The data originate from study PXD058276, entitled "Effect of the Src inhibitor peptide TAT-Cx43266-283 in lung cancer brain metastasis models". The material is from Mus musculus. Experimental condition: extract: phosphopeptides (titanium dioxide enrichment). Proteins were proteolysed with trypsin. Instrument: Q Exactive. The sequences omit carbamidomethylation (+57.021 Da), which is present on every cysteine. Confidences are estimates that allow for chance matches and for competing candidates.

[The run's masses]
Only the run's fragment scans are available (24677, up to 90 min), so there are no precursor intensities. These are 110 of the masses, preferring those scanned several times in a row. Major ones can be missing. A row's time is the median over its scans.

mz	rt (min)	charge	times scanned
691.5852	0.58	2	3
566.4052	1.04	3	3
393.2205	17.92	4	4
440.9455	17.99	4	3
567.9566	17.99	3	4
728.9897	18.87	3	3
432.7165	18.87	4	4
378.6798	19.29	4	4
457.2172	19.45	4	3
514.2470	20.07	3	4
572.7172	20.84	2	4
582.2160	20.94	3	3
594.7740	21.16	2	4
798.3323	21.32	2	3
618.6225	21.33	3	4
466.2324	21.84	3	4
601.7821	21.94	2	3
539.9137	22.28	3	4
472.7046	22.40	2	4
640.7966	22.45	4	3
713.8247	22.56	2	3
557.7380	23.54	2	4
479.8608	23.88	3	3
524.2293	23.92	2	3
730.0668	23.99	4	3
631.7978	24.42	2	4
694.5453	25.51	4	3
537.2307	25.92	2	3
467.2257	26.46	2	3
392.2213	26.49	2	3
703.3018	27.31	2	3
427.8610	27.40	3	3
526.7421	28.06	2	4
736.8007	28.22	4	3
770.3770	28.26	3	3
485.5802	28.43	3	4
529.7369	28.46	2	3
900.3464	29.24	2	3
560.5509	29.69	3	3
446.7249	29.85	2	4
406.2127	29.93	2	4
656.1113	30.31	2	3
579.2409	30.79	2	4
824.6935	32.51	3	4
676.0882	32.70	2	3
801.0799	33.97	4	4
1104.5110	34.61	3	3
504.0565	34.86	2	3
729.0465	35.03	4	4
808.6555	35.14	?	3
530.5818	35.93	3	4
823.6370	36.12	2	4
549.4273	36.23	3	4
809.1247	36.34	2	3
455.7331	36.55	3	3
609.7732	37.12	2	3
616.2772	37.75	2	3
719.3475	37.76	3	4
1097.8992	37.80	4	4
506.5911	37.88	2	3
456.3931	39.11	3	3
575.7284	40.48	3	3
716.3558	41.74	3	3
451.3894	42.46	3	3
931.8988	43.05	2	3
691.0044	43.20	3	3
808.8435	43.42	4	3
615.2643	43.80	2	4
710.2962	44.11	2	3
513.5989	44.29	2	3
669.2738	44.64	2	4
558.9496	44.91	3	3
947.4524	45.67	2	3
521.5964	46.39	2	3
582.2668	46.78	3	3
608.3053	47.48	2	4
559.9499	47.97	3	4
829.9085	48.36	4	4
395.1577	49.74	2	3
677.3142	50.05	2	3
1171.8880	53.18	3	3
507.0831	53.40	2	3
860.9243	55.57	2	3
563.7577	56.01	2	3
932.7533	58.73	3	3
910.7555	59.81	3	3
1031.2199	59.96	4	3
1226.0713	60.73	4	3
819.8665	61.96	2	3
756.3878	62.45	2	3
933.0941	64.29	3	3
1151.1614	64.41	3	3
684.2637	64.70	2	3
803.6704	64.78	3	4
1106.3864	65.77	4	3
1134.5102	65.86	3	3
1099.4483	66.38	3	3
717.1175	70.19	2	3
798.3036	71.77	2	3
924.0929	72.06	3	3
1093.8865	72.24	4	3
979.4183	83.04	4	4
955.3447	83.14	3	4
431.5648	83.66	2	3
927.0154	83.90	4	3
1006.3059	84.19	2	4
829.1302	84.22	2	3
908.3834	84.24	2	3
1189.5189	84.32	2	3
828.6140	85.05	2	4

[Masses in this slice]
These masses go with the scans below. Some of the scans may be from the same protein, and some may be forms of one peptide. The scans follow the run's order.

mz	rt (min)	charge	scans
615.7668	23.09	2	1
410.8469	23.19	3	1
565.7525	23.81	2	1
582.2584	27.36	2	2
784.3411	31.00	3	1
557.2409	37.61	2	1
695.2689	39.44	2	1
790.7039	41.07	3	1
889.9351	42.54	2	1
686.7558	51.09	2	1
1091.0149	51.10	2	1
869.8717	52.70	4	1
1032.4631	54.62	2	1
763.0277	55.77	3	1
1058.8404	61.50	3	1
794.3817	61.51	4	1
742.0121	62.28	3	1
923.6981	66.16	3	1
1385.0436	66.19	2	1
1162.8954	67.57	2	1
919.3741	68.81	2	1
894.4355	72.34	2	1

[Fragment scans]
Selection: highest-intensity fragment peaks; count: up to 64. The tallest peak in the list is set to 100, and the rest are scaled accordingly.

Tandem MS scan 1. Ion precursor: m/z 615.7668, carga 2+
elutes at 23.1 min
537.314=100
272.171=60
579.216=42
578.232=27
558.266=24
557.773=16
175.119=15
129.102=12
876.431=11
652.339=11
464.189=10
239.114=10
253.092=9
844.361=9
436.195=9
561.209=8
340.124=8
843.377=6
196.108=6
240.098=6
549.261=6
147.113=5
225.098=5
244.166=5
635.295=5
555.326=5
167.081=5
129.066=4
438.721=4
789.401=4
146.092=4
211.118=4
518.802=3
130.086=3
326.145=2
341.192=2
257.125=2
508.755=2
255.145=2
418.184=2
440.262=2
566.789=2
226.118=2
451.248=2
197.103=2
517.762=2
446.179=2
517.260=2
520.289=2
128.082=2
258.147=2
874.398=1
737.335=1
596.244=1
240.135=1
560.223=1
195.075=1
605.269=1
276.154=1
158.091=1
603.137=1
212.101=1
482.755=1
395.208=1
Likeliest peptide: QQSHDPVS[Phospho]PR 99%
From: WW domain-containing adapter protein with coiled-coil (Wac, Q924H7)
Peak identities: y1-NH3 158.091, y1 175.119, int(SH-CO) 197.103, int(SH) 225.098, b2-H2O 239.114, b2-NH3 240.098, int(HD) 253.092, y2-NH3 255.145, b2 257.125, y2 272.171, b3-H2O 326.145, int(SHD) 340.124, y3-H3PO4 341.192, y7-H3PO4++ 395.208, y8-H3PO4++ 438.721, y4-H3PO4 440.262, b4-NH3 464.189, y5-H3PO4 537.314, p-H3PO4++ 566.789, b5-H2O 578.232, b5-NH3 579.216, b5 596.244, y5 635.295, y6-H3PO4 652.339, y7-H3PO4 789.401, y8-H3PO4 876.431

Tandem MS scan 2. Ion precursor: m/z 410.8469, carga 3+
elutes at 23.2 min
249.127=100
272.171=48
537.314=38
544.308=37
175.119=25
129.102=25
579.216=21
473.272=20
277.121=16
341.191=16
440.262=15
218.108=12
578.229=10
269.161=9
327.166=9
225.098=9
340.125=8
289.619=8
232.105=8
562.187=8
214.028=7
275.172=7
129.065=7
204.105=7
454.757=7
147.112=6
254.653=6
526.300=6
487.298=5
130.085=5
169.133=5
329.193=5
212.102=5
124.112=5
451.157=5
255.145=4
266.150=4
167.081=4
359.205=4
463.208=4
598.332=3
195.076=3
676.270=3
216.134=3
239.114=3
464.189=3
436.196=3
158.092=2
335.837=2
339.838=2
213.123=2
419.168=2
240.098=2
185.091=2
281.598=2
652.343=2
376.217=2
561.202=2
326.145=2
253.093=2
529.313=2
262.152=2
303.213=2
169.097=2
Likeliest peptide: QQSHDPVS[Phospho]PR 99%
From: WW domain-containing adapter protein with coiled-coil (Wac, Q924H7)
Peak identities: y1-NH3 158.092, y1 175.119, b4-H2O++ 232.105, b2-H2O 239.114, b2-NH3 240.098, y2-NH3 255.145, y5-H3PO4++ 269.161, y2 272.171, b5-H2O++ 289.619, b3-H2O 326.145, int(SHD) 340.125, y3-H3PO4 341.191, y4-H3PO4 440.262, b4-H2O 463.208, b4-NH3 464.189, y5-H3PO4 537.314, b5-H2O 578.229, b5-NH3 579.216, y6-H3PO4 652.343, b6-NH3 676.270

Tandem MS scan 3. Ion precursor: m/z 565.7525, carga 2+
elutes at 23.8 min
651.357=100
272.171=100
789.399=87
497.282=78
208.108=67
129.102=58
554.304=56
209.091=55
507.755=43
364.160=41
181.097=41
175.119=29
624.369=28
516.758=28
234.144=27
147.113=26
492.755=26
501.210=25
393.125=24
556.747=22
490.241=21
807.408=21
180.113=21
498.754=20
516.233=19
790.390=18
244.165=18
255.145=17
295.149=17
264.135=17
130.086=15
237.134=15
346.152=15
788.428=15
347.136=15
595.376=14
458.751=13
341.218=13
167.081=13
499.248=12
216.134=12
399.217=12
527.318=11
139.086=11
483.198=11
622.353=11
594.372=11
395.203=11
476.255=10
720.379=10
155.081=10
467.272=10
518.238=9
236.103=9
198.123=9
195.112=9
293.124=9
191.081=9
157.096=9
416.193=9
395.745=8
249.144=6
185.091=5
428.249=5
Likeliest peptide: QPSS[Phospho]PGPQPR 95% or QPS[Phospho]SPGPQPR 5%
Too few site-determining ions to place the modification firmly.
From: Alpha-1-syntrophin (Snta1, Q61234)
Peak identities, assuming the first: y1 175.119, a2 198.123, b2-H2O 208.108, b2-NH3 209.091, y2-NH3 255.145, y2 272.171, y4 497.282, p-H3PO4++ 516.758, y5 554.304, p-H2O++ 556.747, y6 651.357, y7-H3PO4 720.379, y8-H3PO4 807.408

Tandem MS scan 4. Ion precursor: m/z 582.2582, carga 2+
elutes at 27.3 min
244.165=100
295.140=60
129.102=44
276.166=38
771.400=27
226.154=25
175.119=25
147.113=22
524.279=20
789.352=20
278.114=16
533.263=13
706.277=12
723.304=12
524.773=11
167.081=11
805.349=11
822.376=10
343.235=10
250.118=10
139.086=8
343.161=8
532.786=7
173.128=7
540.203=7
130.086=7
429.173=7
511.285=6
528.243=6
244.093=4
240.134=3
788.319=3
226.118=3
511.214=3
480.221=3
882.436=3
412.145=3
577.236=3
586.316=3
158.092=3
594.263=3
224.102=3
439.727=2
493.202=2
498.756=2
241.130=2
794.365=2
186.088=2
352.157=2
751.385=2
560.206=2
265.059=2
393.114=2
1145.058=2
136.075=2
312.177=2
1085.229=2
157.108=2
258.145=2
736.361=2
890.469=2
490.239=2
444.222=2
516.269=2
Likeliest peptide: S[Phospho]PQGQNEVPK 99%
From: pre-rRNA 2'-O-ribose RNA methyltransferase FTSJ3 (Ftsj3, Q9DBE9)
Peak identities: y1-H2O 129.102, y1-NH3 130.086, y1 147.113, int(QG-CO) 158.092, b2-H3PO4 167.081, int(QG) 186.088, int(PQ) 226.118, y2-H2O 226.154, int(NE) 244.093, y2 244.165, b2 265.059, b3-H3PO4 295.140, int(NEV) 343.161, y3 343.235, b4-H3PO4 352.157, b3 393.114, int(GQNE) 429.173, b5-H3PO4 480.221, y9-NH3++ 490.239, y9++ 498.756, p-H3PO4++ 533.263, y5 586.316, b6-H3PO4 594.263, b7-H3PO4 723.304, y7 771.400, b8-H3PO4 822.376, y8-NH3 882.436

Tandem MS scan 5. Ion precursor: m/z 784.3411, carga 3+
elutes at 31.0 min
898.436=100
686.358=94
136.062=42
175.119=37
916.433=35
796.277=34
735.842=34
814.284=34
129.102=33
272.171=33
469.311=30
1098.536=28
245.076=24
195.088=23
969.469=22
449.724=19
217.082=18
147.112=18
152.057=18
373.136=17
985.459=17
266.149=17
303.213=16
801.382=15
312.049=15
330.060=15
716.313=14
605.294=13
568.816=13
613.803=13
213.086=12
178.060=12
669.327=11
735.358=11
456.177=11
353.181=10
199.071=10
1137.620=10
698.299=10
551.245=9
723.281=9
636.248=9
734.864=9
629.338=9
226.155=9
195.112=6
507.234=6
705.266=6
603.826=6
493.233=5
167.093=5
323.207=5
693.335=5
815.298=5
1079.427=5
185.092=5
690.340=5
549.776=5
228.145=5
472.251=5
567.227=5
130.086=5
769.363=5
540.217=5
Likeliest peptide: RAS[Phospho]TASCPPASSEAPDGPTNAAR 80% or RAST[Phospho]ASCPPASSEAPDGPTNAAR 20%
Too few site-determining ions to place the modification firmly.
From: Membrane-associated phosphatidylinositol transfer protein 1 (Pitpnm1, O35954)
Peak identities, assuming the first: y1 175.119, int(PD-CO) 185.092, int(PP) 195.112, int(SE-H2O) 199.071, int(PD) 213.086, int(SE) 217.082, b2 228.145, int(PPA) 266.149, int(PPAS) 353.181, y9++ 449.724, b8++ 456.177, b10++ 540.217, b5 567.227, y6 629.338, b6-H2O 636.248, y7-NH3 669.327, y7 686.358, b7-H3PO4 716.313, y16++ 769.363, b7-H2O 796.277, y8 801.382, b7 814.284, y9 898.436, y10 969.469, b10 1079.427, y11 1098.536

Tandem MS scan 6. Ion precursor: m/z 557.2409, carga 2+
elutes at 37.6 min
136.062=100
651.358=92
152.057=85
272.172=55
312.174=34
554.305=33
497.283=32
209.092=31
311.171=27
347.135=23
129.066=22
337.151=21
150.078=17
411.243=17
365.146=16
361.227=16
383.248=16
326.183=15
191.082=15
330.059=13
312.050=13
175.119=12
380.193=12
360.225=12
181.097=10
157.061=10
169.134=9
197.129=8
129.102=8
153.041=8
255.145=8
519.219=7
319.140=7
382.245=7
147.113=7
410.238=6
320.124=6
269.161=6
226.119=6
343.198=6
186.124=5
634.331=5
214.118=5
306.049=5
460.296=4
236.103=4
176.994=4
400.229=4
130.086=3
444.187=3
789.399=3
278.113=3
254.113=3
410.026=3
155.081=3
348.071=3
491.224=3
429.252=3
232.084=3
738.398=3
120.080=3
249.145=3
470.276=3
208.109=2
Against scan 3, this peptide measures about 17.02 Da lighter. Shared peaks include that scan's y1, y2, y4, y5 and y6.
Likeliest peptide: [Gln->pyro-Glu]-QPS[Phospho]SPGPQPR 70% or [Gln->pyro-Glu]-QPSS[Phospho]PGPQPR 30%
Too few site-determining ions to place the modification firmly.
From: Alpha-1-syntrophin (Snta1, Q61234)
Peak identities, assuming the first: y1 175.119, a2 181.097, b2-H2O 191.082, b2 209.092, y2-NH3 255.145, y2 272.172, b3-H3PO4 278.113, y6++ 326.183, b4-H3PO4 365.146, int(PGPQ) 380.193, y3 400.229, y4 497.283, b6-H3PO4 519.219, y5 554.305, y6-NH3 634.331, y6 651.358

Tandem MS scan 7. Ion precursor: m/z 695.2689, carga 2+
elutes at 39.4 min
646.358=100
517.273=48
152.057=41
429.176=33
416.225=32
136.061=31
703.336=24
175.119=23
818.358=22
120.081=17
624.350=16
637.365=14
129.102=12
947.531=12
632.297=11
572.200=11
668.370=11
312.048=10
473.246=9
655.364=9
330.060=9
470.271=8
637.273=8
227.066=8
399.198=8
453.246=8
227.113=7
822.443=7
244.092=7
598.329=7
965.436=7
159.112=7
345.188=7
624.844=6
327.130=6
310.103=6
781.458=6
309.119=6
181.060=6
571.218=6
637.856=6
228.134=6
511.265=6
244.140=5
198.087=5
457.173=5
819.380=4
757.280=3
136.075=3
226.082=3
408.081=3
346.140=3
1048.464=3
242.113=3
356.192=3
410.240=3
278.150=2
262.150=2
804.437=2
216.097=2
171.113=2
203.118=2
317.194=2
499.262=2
Likeliest peptide: QDT[Phospho]FDADTPGSR 99%
From: Voltage-dependent L-type calcium channel subunit beta-1 (Cacnb1, Q8R3Z5)
Peak identities: F immonium 120.081, y1 175.119, a2 216.097, b2-H2O 226.082, b2-NH3 227.066, int(PGS) 242.113, b2 244.092, y2-H2O 244.140, y2 262.150, b3-H3PO4 327.130, y4-NH3 399.198, b3-NH3 408.081, y4 416.225, y5-H2O 499.262, y5 517.273, y6 632.297, y7 703.336, y8 818.358, y9 965.436, y10-H3PO4 1048.464

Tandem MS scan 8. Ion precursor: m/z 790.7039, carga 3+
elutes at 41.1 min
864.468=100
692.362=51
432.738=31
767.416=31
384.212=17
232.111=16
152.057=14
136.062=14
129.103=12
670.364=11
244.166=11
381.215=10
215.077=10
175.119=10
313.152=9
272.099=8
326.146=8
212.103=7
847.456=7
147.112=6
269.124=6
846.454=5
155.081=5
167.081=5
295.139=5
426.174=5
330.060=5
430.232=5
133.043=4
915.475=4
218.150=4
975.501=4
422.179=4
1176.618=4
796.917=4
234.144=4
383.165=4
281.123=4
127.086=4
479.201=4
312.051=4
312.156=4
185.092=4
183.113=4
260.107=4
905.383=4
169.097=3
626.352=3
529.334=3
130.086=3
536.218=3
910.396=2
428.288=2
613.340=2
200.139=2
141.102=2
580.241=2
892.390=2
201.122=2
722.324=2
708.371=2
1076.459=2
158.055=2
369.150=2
Likeliest peptide: [Carbamyl]-GGGGPGGGGPGGGGASGGPSQPPGGGGPGIR 40%
From: Far upstream element-binding protein 2 (Khsrp, Q3U0V1), if the peptide is right
Peak identities: int(GP-CO) 127.086, int(GP) 155.081, b2 158.055, int(PS-H2O) 167.081, y1 175.119, int(PS) 185.092, int(GGP) 212.103, b3 215.077, int(GGGP) 269.124, b4 272.099, int(PSQ-H2O) 295.139, int(PSQ) 313.152, int(PGGGG) 326.146, b5 369.150, y9++ 384.212, b6 426.174, y10++ 432.738, y7 613.340, y8 670.364, y9 767.416, y10 864.468, y11-NH3 975.501, y13 1176.618

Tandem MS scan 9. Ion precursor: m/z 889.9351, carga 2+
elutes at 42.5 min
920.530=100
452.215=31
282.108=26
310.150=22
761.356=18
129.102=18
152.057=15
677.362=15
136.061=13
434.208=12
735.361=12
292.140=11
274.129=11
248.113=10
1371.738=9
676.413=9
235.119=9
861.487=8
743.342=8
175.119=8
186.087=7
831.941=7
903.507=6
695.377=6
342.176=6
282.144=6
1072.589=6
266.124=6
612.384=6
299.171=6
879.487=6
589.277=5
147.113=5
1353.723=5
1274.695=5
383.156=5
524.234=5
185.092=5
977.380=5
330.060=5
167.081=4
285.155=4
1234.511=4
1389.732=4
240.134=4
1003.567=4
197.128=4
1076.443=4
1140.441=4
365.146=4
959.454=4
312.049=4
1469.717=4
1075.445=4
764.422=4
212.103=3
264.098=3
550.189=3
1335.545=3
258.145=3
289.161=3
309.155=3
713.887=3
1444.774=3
Likeliest peptide: ATHPPSST[Phospho]PPNPLLNR 85%
From: Voltage-dependent L-type calcium channel subunit beta-1 (Cacnb1, Q8R3Z5)
Peak identities: y1 175.119, int(PPS) 282.144, y2 289.161, b3-H2O 292.140, int(PPN) 309.155, b3 310.150, int(PPSST[Phospho]) 550.189, y5 612.384, y13++ 735.361, b8-H3PO4 761.356, y8-NH3 903.507, y8 920.530, y9-H3PO4 1003.567, y12-H3PO4 1274.695, y13-H3PO4 1371.738, y13 1469.717

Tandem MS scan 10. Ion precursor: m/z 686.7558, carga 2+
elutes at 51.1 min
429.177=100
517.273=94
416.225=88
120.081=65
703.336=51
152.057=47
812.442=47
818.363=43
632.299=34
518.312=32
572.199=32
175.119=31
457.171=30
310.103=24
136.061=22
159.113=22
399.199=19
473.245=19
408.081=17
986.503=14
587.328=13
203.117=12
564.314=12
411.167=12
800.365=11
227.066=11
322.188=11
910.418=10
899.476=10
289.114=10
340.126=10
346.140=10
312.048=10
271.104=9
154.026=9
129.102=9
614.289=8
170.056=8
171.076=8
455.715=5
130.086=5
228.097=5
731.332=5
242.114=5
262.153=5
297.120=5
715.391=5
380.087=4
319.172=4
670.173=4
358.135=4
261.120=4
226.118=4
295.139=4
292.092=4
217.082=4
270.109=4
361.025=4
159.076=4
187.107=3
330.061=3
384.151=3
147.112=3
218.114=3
Against scan 7, the neutral mass is about 17.03 Da lighter. Recurring here: that scan's y1, y2, y4, y5, y6, y7 and y8. Shifted by that mass: scan 7's b2 to 227.066.
Likeliest peptide: [Gln->pyro-Glu]-QDT[Phospho]FDADTPGSR 99%
From: Voltage-dependent L-type calcium channel subunit beta-1 (Cacnb1, Q8R3Z5)
Peak identities: F immonium 120.081, y1 175.119, int(DT) 217.082, b2 227.066, int(PGS) 242.114, y2 262.153, b3-H3PO4 310.103, y3 319.172, a3 380.087, y4-NH3 399.199, b3 408.081, y4 416.225, b4-H3PO4 457.171, y5 517.273, b5-H3PO4 572.199, y6-H2O 614.289, y6 632.299, b5 670.173, y7 703.336, y8 818.363

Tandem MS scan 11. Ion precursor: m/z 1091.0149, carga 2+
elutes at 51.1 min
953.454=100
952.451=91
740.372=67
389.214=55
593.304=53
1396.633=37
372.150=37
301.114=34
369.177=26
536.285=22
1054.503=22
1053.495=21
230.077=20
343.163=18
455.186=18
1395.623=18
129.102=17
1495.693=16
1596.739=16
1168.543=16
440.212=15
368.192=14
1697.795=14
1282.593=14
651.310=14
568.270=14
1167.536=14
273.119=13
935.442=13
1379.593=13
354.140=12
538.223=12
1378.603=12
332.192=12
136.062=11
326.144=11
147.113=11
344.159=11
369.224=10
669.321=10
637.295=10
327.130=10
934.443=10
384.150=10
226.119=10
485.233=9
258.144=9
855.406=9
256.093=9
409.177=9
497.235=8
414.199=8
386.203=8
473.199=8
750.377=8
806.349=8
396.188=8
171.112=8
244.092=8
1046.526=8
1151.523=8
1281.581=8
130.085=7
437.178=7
Likeliest peptide: IGGDAATTVNNNTPDFGFGGQK 99%
From: Far upstream element-binding protein 2 (Khsrp, Q3U0V1)
Peak identities: y1-H2O 129.102, y1-NH3 130.085, y1 147.113, b2 171.112, int(GGD) 230.077, int(GDA) 244.092, y2-NH3 258.144, int(GGDA) 301.114, y3 332.192, b4 343.163, a5 386.203, y4 389.214, b5-H2O 396.188, b5 414.199, b6 485.233, y5 536.285, b7-H2O 568.270, y6 593.304, b8-H2O 669.321, y7 740.372, y8 855.406, y9-H2O 934.443, y9 952.451, y9 iso1 953.454, y10 1053.495, y10 iso1 1054.503, y11 1167.536, y11 iso1 1168.543, y12 1281.581, y13-NH3 1378.603, y13 1395.623

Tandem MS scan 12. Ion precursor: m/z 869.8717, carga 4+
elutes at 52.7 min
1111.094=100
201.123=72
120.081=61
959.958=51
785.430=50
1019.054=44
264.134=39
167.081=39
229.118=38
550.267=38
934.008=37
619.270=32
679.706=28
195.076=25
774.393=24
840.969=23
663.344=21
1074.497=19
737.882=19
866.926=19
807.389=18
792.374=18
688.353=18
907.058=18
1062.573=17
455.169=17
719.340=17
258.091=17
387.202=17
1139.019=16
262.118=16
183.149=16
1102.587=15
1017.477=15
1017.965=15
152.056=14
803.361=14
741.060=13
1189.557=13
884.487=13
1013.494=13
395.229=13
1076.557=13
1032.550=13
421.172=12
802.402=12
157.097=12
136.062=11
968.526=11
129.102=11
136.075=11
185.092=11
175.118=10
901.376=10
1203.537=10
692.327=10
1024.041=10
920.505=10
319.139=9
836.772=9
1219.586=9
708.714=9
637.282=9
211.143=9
Likeliest peptide: DLFNGLDS[Phospho]EEENDGEEEVRPSKDEIGSSSGR 99%
From: LysM and putative peptidoglycan-binding domain-containing protein 1 (Lysmd1, Q9D0E3)
Peak identities: F immonium 120.081, y1 175.118, a2 201.123, b2 229.118, int(FNG) 319.139, y6 550.267, y7 663.344, y13++ 688.353, y14++ 737.882, y8 792.374, y15++ 802.402, y16++ 866.926, y24+++ 901.376, y18++ 959.958, y19++ 1017.477, y20++ 1074.497, y21++ 1139.019, y22++ 1203.537, y12 1219.586

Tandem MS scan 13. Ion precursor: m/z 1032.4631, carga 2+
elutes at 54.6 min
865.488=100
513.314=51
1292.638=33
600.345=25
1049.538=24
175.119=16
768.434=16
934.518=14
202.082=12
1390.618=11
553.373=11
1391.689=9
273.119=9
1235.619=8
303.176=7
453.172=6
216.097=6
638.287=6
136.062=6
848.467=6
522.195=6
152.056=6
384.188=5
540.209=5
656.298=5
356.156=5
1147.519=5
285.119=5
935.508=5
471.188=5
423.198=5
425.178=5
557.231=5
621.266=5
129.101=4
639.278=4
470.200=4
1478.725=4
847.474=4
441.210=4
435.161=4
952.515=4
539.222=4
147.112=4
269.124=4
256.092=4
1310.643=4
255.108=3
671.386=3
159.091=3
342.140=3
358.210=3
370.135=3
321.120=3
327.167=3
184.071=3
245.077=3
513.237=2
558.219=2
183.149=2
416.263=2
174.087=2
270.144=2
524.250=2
Likeliest peptide: NSAGGTSVGWDS[Phospho]PPASPLQR 99%
From: Alpha-1-syntrophin (Snta1, Q61234)
Peak identities: W immonium 159.091, a2 174.087, y1 175.119, b2-H2O 184.071, b2 202.082, int(SAG) 216.097, b3-H2O 255.108, b3-NH3 256.092, b3 273.119, y2 303.176, b5-NH3 370.135, y3 416.263, b6-H2O 470.200, b6-NH3 471.188, y4 513.314, b7-H2O 557.231, b7-NH3 558.219, y5 600.345, b8-H2O 656.298, y6 671.386, y7 768.434, y8-H2O 847.474, y8-NH3 848.467, y8 865.488, y9-H3PO4 934.518, y10-H3PO4 1049.538, y10 1147.519, y11-H3PO4 1235.619, y12-H3PO4 1292.638, y12 1390.618, y14-H3PO4 1478.725

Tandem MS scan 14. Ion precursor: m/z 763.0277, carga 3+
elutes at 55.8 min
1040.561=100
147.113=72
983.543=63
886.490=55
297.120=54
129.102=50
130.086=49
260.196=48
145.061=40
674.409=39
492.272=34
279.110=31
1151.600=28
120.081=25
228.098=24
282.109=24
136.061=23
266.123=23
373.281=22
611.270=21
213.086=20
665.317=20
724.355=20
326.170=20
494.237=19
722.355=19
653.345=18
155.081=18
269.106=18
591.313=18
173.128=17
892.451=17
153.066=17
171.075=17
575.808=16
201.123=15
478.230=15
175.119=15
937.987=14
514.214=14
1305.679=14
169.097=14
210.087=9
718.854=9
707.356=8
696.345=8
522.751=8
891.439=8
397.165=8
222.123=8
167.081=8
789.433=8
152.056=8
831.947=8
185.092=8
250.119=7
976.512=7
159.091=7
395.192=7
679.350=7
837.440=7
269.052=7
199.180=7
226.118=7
Likeliest peptide: GSTS[Phospho]PDLLMHQGPPDTAEIIK 80% or GST[Phospho]SPDLLMHQGPPDTAEIIK 10% or GS[Phospho]TSPDLLMHQGPPDTAEIIK 5%
Too few site-determining ions to place the modification firmly.
From: Alpha-ketoglutarate dehydrogenase component 4 (Kgd4, Q9CQX8)
Peak identities, assuming the first: y1-H2O 129.102, y1-NH3 130.086, b2 145.061, y1 147.113, int(GP) 155.081, int(PD-CO) 185.092, int(PD) 213.086, b3-H2O 228.098, y2 260.196, int(HQ) 266.123, int(TS[Phospho]) 269.052, int(MH) 269.106, int(PDL) 326.170, y3 373.281, int(MHQ) 397.165, y9++ 492.272, int(PDTAE) 514.214, y11-H2O++ 575.808, int(PPDTAE) 611.270, y12++ 653.345, y6 674.409, int(PDLLMH) 707.356, y7 789.433, y15++ 831.947, y8 886.490, y17++ 937.987, y9 983.543, y10 1040.561, y11-NH3 1151.600, y12 1305.679

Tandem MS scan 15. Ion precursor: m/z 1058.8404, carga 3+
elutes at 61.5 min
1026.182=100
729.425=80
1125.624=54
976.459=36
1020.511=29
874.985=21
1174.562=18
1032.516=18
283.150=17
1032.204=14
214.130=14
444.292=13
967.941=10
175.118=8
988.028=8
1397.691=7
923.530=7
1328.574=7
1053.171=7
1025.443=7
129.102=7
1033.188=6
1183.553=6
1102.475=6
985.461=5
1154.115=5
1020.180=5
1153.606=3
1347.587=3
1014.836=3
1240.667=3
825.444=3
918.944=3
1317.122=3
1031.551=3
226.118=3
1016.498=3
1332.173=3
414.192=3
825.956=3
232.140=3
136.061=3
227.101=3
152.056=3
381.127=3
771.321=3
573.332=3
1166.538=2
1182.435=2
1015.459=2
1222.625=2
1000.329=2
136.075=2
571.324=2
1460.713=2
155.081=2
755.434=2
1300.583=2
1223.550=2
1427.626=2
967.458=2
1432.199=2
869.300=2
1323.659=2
Likeliest peptide: RGS[Phospho]MNNEMLSPEVGPVRDPLADGVEVLGR 99%
From: Membrane-associated phosphatidylinositol transfer protein 1 (Pitpnm1, O35954)
Peak identities: int(GP) 155.081, y1 175.118, b2 214.130, int(PE) 227.101, y2 232.140, b3-H3PO4 283.150, b3 381.127, b4-H3PO4 414.192, y4 444.292, y5 573.332, y7 729.425, b7-H3PO4 771.321, y16++ 825.444, b7 869.300, y17++ 874.985, b17-H3PO4++ 918.944, b17++ 967.941, b18-H3PO4++ 976.459, y19++ 988.028, b8 1000.329, b9-H3PO4 1015.459, b18++ 1025.443, p-H3PO4+++ 1026.182, y20++ 1031.551, p-NH3+++ 1053.171, b10-H3PO4 1102.475, y11 1125.624, y22++ 1153.606, y22++ iso1 1154.115, b22-H3PO4++ 1174.562, b10-H2O 1182.435, y12-H2O 1222.625, b22++ 1223.550, y12 1240.667, b25-H3PO4++ 1317.122, y25-NH3++ 1323.659, b12-H3PO4 1328.574, y25++ 1332.173, y26++ 1397.691, b13-H3PO4 1427.626, y27-H3PO4++ 1432.199, y28-H3PO4++ 1460.713

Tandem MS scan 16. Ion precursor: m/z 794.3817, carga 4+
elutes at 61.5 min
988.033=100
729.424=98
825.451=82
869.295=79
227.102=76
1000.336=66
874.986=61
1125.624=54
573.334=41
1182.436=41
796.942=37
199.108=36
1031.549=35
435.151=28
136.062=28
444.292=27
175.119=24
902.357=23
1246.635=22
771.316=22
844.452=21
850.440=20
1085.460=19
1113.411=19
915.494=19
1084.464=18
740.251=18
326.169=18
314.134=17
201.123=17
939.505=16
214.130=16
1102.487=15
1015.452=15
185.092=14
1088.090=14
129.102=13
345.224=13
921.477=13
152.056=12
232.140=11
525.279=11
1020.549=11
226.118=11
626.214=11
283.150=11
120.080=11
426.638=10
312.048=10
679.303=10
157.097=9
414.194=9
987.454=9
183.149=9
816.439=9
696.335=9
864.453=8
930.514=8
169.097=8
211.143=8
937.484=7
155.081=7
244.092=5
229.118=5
The same neutral mass as scan 15, in a different charge state and at about the same time. Shared peaks include that scan's y4, y5, y7, y11, y16++, y17++, y19++ and y20++.
Likeliest peptide: RGS[Phospho]MNNEMLSPEVGPVRDPLADGVEVLGR 99%
From: Membrane-associated phosphatidylinositol transfer protein 1 (Pitpnm1, O35954)
Peak identities: int(VG-CO) 129.102, int(GP) 155.081, int(VG) 157.097, y1 175.119, int(PL-CO) 183.149, int(SP) 185.092, int(PE-CO) 199.108, int(LS) 201.123, int(PL) 211.143, b2 214.130, int(PE) 227.102, int(EV) 229.118, y2 232.140, int(NE) 244.092, b3-H3PO4 283.150, int(SPE) 314.134, int(PEV) 326.169, y3 345.224, b4-H3PO4 414.194, b7-NH3++ 426.638, b7++ 435.151, y4 444.292, y5 573.334, b5 626.214, y7 729.424, b6 740.251, b7-H3PO4 771.316, y15++ 796.942, y16-H2O++ 816.439, y16++ 825.451, y8 844.452, y24+++ 850.440, b7 869.295, y17++ 874.986, b8-H3PO4 902.357, y9 915.494, y18++ 939.505, y19++ 988.033, b8 1000.336, b9-H3PO4 1015.452, y20++ 1031.549, y21++ 1088.090, b9 1113.411, y11 1125.624, b10-H2O 1182.436

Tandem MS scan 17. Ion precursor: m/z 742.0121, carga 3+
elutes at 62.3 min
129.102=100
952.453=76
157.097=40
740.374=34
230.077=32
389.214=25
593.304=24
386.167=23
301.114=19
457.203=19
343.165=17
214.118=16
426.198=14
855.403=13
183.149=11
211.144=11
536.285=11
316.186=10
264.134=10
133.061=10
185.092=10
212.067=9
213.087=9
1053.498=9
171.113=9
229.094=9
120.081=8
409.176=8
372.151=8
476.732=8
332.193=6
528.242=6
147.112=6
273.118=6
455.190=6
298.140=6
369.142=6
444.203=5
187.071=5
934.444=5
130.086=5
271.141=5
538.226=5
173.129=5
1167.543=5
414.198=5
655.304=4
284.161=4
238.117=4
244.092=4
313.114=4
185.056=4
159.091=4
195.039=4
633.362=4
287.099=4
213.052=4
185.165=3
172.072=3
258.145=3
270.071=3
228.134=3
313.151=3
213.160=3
Relative to scan 11, the neutral mass is about 43.00 Da heavier. The peaks in common include that scan's y4, y5, y6, y7, y8, y9, y10 and y11. Moved by the same mass: scan 11's b2 to 214.118, b4 to 386.167, b5 to 457.203, b6 to 528.242.
Likeliest peptide: [Carbamyl]-IGGDAATTVNNNTPDFGFGGQK 90%
From: Far upstream element-binding protein 2 (Khsrp, Q3U0V1)
Peak identities: F immonium 120.081, a1 129.102, y1-NH3 130.086, y1 147.112, b1 157.097, int(PD-CO) 185.092, int(DA) 187.071, int(PD) 213.087, b2 214.118, int(NN) 229.094, int(GGD) 230.077, int(GDA) 244.092, y2-NH3 258.145, b3 271.141, int(GGDA) 301.114, int(NTP) 313.151, y3 332.193, b4 386.167, y4 389.214, b5 457.203, y9++ 476.732, b6 528.242, y5 536.285, y6 593.304, y7 740.374, y8 855.403, y9-H2O 934.444, y9 952.453, y10 1053.498, y11 1167.543

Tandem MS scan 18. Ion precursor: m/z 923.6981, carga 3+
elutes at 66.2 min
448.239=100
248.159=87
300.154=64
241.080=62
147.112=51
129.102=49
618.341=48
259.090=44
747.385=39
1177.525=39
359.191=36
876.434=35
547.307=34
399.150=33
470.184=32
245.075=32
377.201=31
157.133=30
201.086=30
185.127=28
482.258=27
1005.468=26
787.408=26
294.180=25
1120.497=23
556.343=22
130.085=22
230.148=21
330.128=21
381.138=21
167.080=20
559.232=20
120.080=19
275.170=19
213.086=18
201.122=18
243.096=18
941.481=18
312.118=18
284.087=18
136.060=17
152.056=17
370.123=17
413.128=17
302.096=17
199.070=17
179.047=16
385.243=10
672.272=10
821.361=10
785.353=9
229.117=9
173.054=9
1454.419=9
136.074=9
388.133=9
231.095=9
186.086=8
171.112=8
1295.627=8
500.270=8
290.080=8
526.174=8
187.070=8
Likeliest peptide: ALDISLS[Phospho]S[Phospho]EEEEEGDEEEAVAETK 80% or ALDIS[Phospho]LS[Phospho]SEEEEEGDEEEAVAETK 10% or ALDIS[Phospho]LSS[Phospho]EEEEEGDEEEAVAETK 10%
Too few site-determining ions to place the modification firmly.
From: pre-rRNA 2'-O-ribose RNA methyltransferase FTSJ3 (Ftsj3, Q9DBE9)
Peak identities, assuming the first: y1-H2O 129.102, y1-NH3 130.085, y1 147.112, a2 157.133, int(AV) 171.112, int(GD) 173.054, b2 185.127, int(EG) 187.070, int(EA) 201.086, int(IS) 201.122, int(ET-H2O) 213.086, int(LD) 229.117, y2-H2O 230.148, int(ET) 231.095, int(EE-H2O) 241.080, int(DE) 245.075, y2 248.159, int(EE) 259.090, int(EGD-H2O) 284.087, b3 300.154, int(EGD) 302.096, int(EEA-H2O) 312.118, int(EEA) 330.128, y3-H2O 359.191, int(EEE-H2O) 370.123, y3 377.201, int(EEE) 388.133, y4 448.239, b5-H2O 482.258, b5 500.270, y5 547.307, y6 618.341, y7 747.385, y8 876.434, y9 1005.468, y10 1120.497, y11 1177.525

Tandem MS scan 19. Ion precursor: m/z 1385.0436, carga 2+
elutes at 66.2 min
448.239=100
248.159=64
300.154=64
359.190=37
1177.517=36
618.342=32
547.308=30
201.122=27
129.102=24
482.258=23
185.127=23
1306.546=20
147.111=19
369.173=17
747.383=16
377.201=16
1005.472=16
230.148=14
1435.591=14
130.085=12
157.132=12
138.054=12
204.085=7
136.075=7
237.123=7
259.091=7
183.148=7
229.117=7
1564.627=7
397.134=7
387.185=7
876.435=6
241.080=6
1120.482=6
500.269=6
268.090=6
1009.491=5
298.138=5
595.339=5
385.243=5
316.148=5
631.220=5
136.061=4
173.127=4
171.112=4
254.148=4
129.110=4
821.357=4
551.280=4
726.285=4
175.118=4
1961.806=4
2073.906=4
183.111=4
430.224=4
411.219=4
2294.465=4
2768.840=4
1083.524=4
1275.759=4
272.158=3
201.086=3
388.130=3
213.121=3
Likeliest peptide: ALDISLS[Phospho]S[Phospho]EEEEEGDEEEAVAETK 85% or ALDIS[Phospho]LSS[Phospho]EEEEEGDEEEAVAETK 5%
Too few site-determining ions to place the modification firmly.
From: pre-rRNA 2'-O-ribose RNA methyltransferase FTSJ3 (Ftsj3, Q9DBE9)
Peak identities, assuming the first: y1-H2O 129.102, y1-NH3 130.085, y1 147.111, a2 157.132, int(AV) 171.112, int(IS-CO) 173.127, int(IS-H2O) 183.111, b2 185.127, int(EA) 201.086, int(IS) 201.122, int(LD) 229.117, y2-H2O 230.148, int(EE-H2O) 241.080, y2 248.159, int(EE) 259.091, a3 272.158, int(DIS-H2O) 298.138, b3 300.154, int(DIS) 316.148, y3-H2O 359.190, y3 377.201, int(EEE) 388.130, y4-H2O 430.224, y4 448.239, b5-H2O 482.258, b5 500.269, y5 547.308, b6-H2O 595.339, y6 618.342, y7 747.383, y8 876.435, y9 1005.472, y10 1120.482, y11 1177.517, y12 1306.546, y13 1435.591, y14 1564.627

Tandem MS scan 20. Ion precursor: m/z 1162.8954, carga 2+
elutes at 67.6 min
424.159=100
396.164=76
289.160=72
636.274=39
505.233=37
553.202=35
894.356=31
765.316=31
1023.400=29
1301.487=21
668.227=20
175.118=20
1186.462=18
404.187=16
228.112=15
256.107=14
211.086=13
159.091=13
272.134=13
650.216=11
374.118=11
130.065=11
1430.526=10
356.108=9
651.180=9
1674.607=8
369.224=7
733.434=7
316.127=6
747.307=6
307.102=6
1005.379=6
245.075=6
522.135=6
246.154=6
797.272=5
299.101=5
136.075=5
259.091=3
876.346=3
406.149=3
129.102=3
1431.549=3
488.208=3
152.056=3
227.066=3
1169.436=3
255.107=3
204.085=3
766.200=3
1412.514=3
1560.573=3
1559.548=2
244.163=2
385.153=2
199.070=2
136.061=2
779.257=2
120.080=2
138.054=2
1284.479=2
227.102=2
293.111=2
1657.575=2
Likeliest peptide: [Gln->pyro-Glu]-QGS[Phospho]WEDEEDYEEEMTDNR 99%
From: Voltage-dependent L-type calcium channel subunit beta-1 (Cacnb1, Q8R3Z5)
Peak identities: Y immonium 136.075, W immonium 159.091, y1 175.118, int(ED-H2O) 227.066, int(ED) 245.075, int(EE) 259.091, y2-NH3 272.134, y2 289.160, int(YE) 293.111, int(WE) 316.127, int(EDE-H2O) 356.108, int(EDE) 374.118, y3 404.187, b4-H3PO4 424.159, y4-NH3 488.208, y4 505.233, b4 522.135, b5-H3PO4 553.202, y5 636.274, b5 651.180, b6-H3PO4 668.227, y6-H2O 747.307, y6 765.316, b6 766.200, b7-H3PO4 797.272, y7-H2O 876.346, y7 894.356, y8 1023.400, y9-NH3 1169.436, y9 1186.462, y10 1301.487, y11-H2O 1412.514, y11 1430.526, y13-NH3 1657.575, y13 1674.607

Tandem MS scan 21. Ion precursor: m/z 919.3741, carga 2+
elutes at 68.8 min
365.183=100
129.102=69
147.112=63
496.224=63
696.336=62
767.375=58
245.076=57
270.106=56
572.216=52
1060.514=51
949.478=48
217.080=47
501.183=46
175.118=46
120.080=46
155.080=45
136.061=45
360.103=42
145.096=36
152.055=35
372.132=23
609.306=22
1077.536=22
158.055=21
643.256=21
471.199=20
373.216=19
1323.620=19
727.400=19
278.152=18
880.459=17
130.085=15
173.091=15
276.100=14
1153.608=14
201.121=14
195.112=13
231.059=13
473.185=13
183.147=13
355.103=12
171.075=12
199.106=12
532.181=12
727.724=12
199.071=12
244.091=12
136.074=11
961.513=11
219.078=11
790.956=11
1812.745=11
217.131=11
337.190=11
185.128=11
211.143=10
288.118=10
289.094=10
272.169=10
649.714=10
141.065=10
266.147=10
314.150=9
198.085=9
Likeliest peptide: ATDEDMQS[Phospho]LASLMSMK 99%
From: EH domain-binding protein 1 (Ehbp1, Q69ZW3)
Peak identities: y1-H2O 129.102, y1-NH3 130.085, a2 145.096, y1 147.112, b2-H2O 155.080, b2 173.091, int(LA) 185.128, int(TD-H2O) 199.071, int(SL) 201.121, int(TD) 217.080, int(MS) 219.078, int(DE) 245.076, b3-H2O 270.106, y2 278.152, b3 288.118, int(DED) 360.103, y3 365.183, y4 496.224, b5 532.181, y5 609.306, y6 696.336, y7 767.375, y8 880.459, y9-H3PO4 949.478, y10-H3PO4 1077.536

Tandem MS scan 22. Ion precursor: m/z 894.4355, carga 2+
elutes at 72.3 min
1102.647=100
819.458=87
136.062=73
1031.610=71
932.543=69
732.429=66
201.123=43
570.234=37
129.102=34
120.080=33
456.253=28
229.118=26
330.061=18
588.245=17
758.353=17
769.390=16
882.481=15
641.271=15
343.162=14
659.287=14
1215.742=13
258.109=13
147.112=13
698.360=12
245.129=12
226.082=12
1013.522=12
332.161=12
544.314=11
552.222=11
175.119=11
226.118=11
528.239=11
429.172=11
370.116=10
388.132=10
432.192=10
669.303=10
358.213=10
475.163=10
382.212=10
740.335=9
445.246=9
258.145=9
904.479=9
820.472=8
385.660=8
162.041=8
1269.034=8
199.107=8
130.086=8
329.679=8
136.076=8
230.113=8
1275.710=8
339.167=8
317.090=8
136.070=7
Likeliest peptide: ASS[Phospho]CSLAVISPFLVEK 35% or ASSCS[Phospho]LAVISPFLVEK 35% or AS[Phospho]SCSLAVISPFLVEK 25%
Too few site-determining ions to place the modification firmly.
From: Receptor-interacting serine/threonine-protein kinase 2 (Ripk2, P58801)
Peak identities, assuming the first: F immonium 120.080, y1-H2O 129.102, y1-NH3 130.086, y1 147.112, int(SL) 201.123, int(VE) 229.118, int(PF) 245.129, y2-H2O 258.145, int(SPF) 332.161, int(PFL) 358.213, b4-H3PO4 388.132, int(CSLA) 432.192, int(ISPF) 445.246, b5-H3PO4 475.163, b6-H3PO4 588.245, y6 732.429, b8-H3PO4 758.353, y7 819.458, y8 932.543, y9 1031.610, y10 1102.647, y11 1215.742

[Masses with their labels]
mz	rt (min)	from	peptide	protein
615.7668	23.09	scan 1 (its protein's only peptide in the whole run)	QQSHDPVS[Phospho]PR	Wac (rests on one peptide)
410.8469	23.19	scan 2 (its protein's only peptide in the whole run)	QQSHDPVS[Phospho]PR	Wac (rests on one peptide)
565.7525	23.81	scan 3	QPSS[Phospho]PGPQPR (site uncertain)	Snta1
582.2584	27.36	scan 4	S[Phospho]PQGQNEVPK	Ftsj3
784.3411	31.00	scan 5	RAS[Phospho]TASCPPASSEAPDGPTNAAR (site uncertain)	Pitpnm1
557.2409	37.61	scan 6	[Gln->pyro-Glu]-QPS[Phospho]SPGPQPR (site uncertain)	Snta1
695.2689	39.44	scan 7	QDT[Phospho]FDADTPGSR	Cacnb1
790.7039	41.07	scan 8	[Carbamyl]-GGGGPGGGGPGGGGASGGPSQPPGGGGPGIR (only a guess)	Khsrp, if the peptide is right
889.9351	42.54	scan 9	ATHPPSST[Phospho]PPNPLLNR	Cacnb1
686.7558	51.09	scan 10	[Gln->pyro-Glu]-QDT[Phospho]FDADTPGSR	Cacnb1
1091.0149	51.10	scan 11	IGGDAATTVNNNTPDFGFGGQK	Khsrp
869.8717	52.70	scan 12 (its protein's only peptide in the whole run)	DLFNGLDS[Phospho]EEENDGEEEVRPSKDEIGSSSGR	Lysmd1 (rests on one peptide)
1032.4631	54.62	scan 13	NSAGGTSVGWDS[Phospho]PPASPLQR	Snta1
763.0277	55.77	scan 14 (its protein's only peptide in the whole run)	GSTS[Phospho]PDLLMHQGPPDTAEIIK (site uncertain)	Kgd4 (rests on one peptide)
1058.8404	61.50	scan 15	RGS[Phospho]MNNEMLSPEVGPVRDPLADGVEVLGR	Pitpnm1
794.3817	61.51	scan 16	RGS[Phospho]MNNEMLSPEVGPVRDPLADGVEVLGR	Pitpnm1
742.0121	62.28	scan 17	[Carbamyl]-IGGDAATTVNNNTPDFGFGGQK	Khsrp
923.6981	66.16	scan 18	ALDISLS[Phospho]S[Phospho]EEEEEGDEEEAVAETK (site uncertain)	Ftsj3
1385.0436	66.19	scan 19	ALDISLS[Phospho]S[Phospho]EEEEEGDEEEAVAETK (site uncertain)	Ftsj3
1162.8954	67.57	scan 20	[Gln->pyro-Glu]-QGS[Phospho]WEDEEDYEEEMTDNR	Cacnb1
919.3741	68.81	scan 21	ATDEDMQS[Phospho]LASLMSMK	Ehbp1
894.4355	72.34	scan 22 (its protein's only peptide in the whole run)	ASS[Phospho]CSLAVISPFLVEK (site uncertain)	Ripk2 (rests on one peptide)

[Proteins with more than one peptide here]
- Scans 3, 6 and 13: 2 peptides of Alpha-1-syntrophin (Snta1, Q61234). These scans cover residues 172-201 of its 503 residues.
- Scans 4, 18 and 19: 2 peptides of pre-rRNA 2'-O-ribose RNA methyltransferase FTSJ3 (Ftsj3, Q9DBE9). These scans cover residues 329-352 and 576-585 of its 838 residues.
- Scans 5, 15 and 16: 2 peptides of Membrane-associated phosphatidylinositol transfer protein 1 (Pitpnm1, O35954). These scans cover residues 591-619 and 662-684 of its 1243 residues.
- Scans 7, 9, 10 and 20: 3 peptides of Voltage-dependent L-type calcium channel subunit beta-1 (Cacnb1, Q8R3Z5). These scans cover residues 411-426, 497-508 and 545-562 of its 597 residues.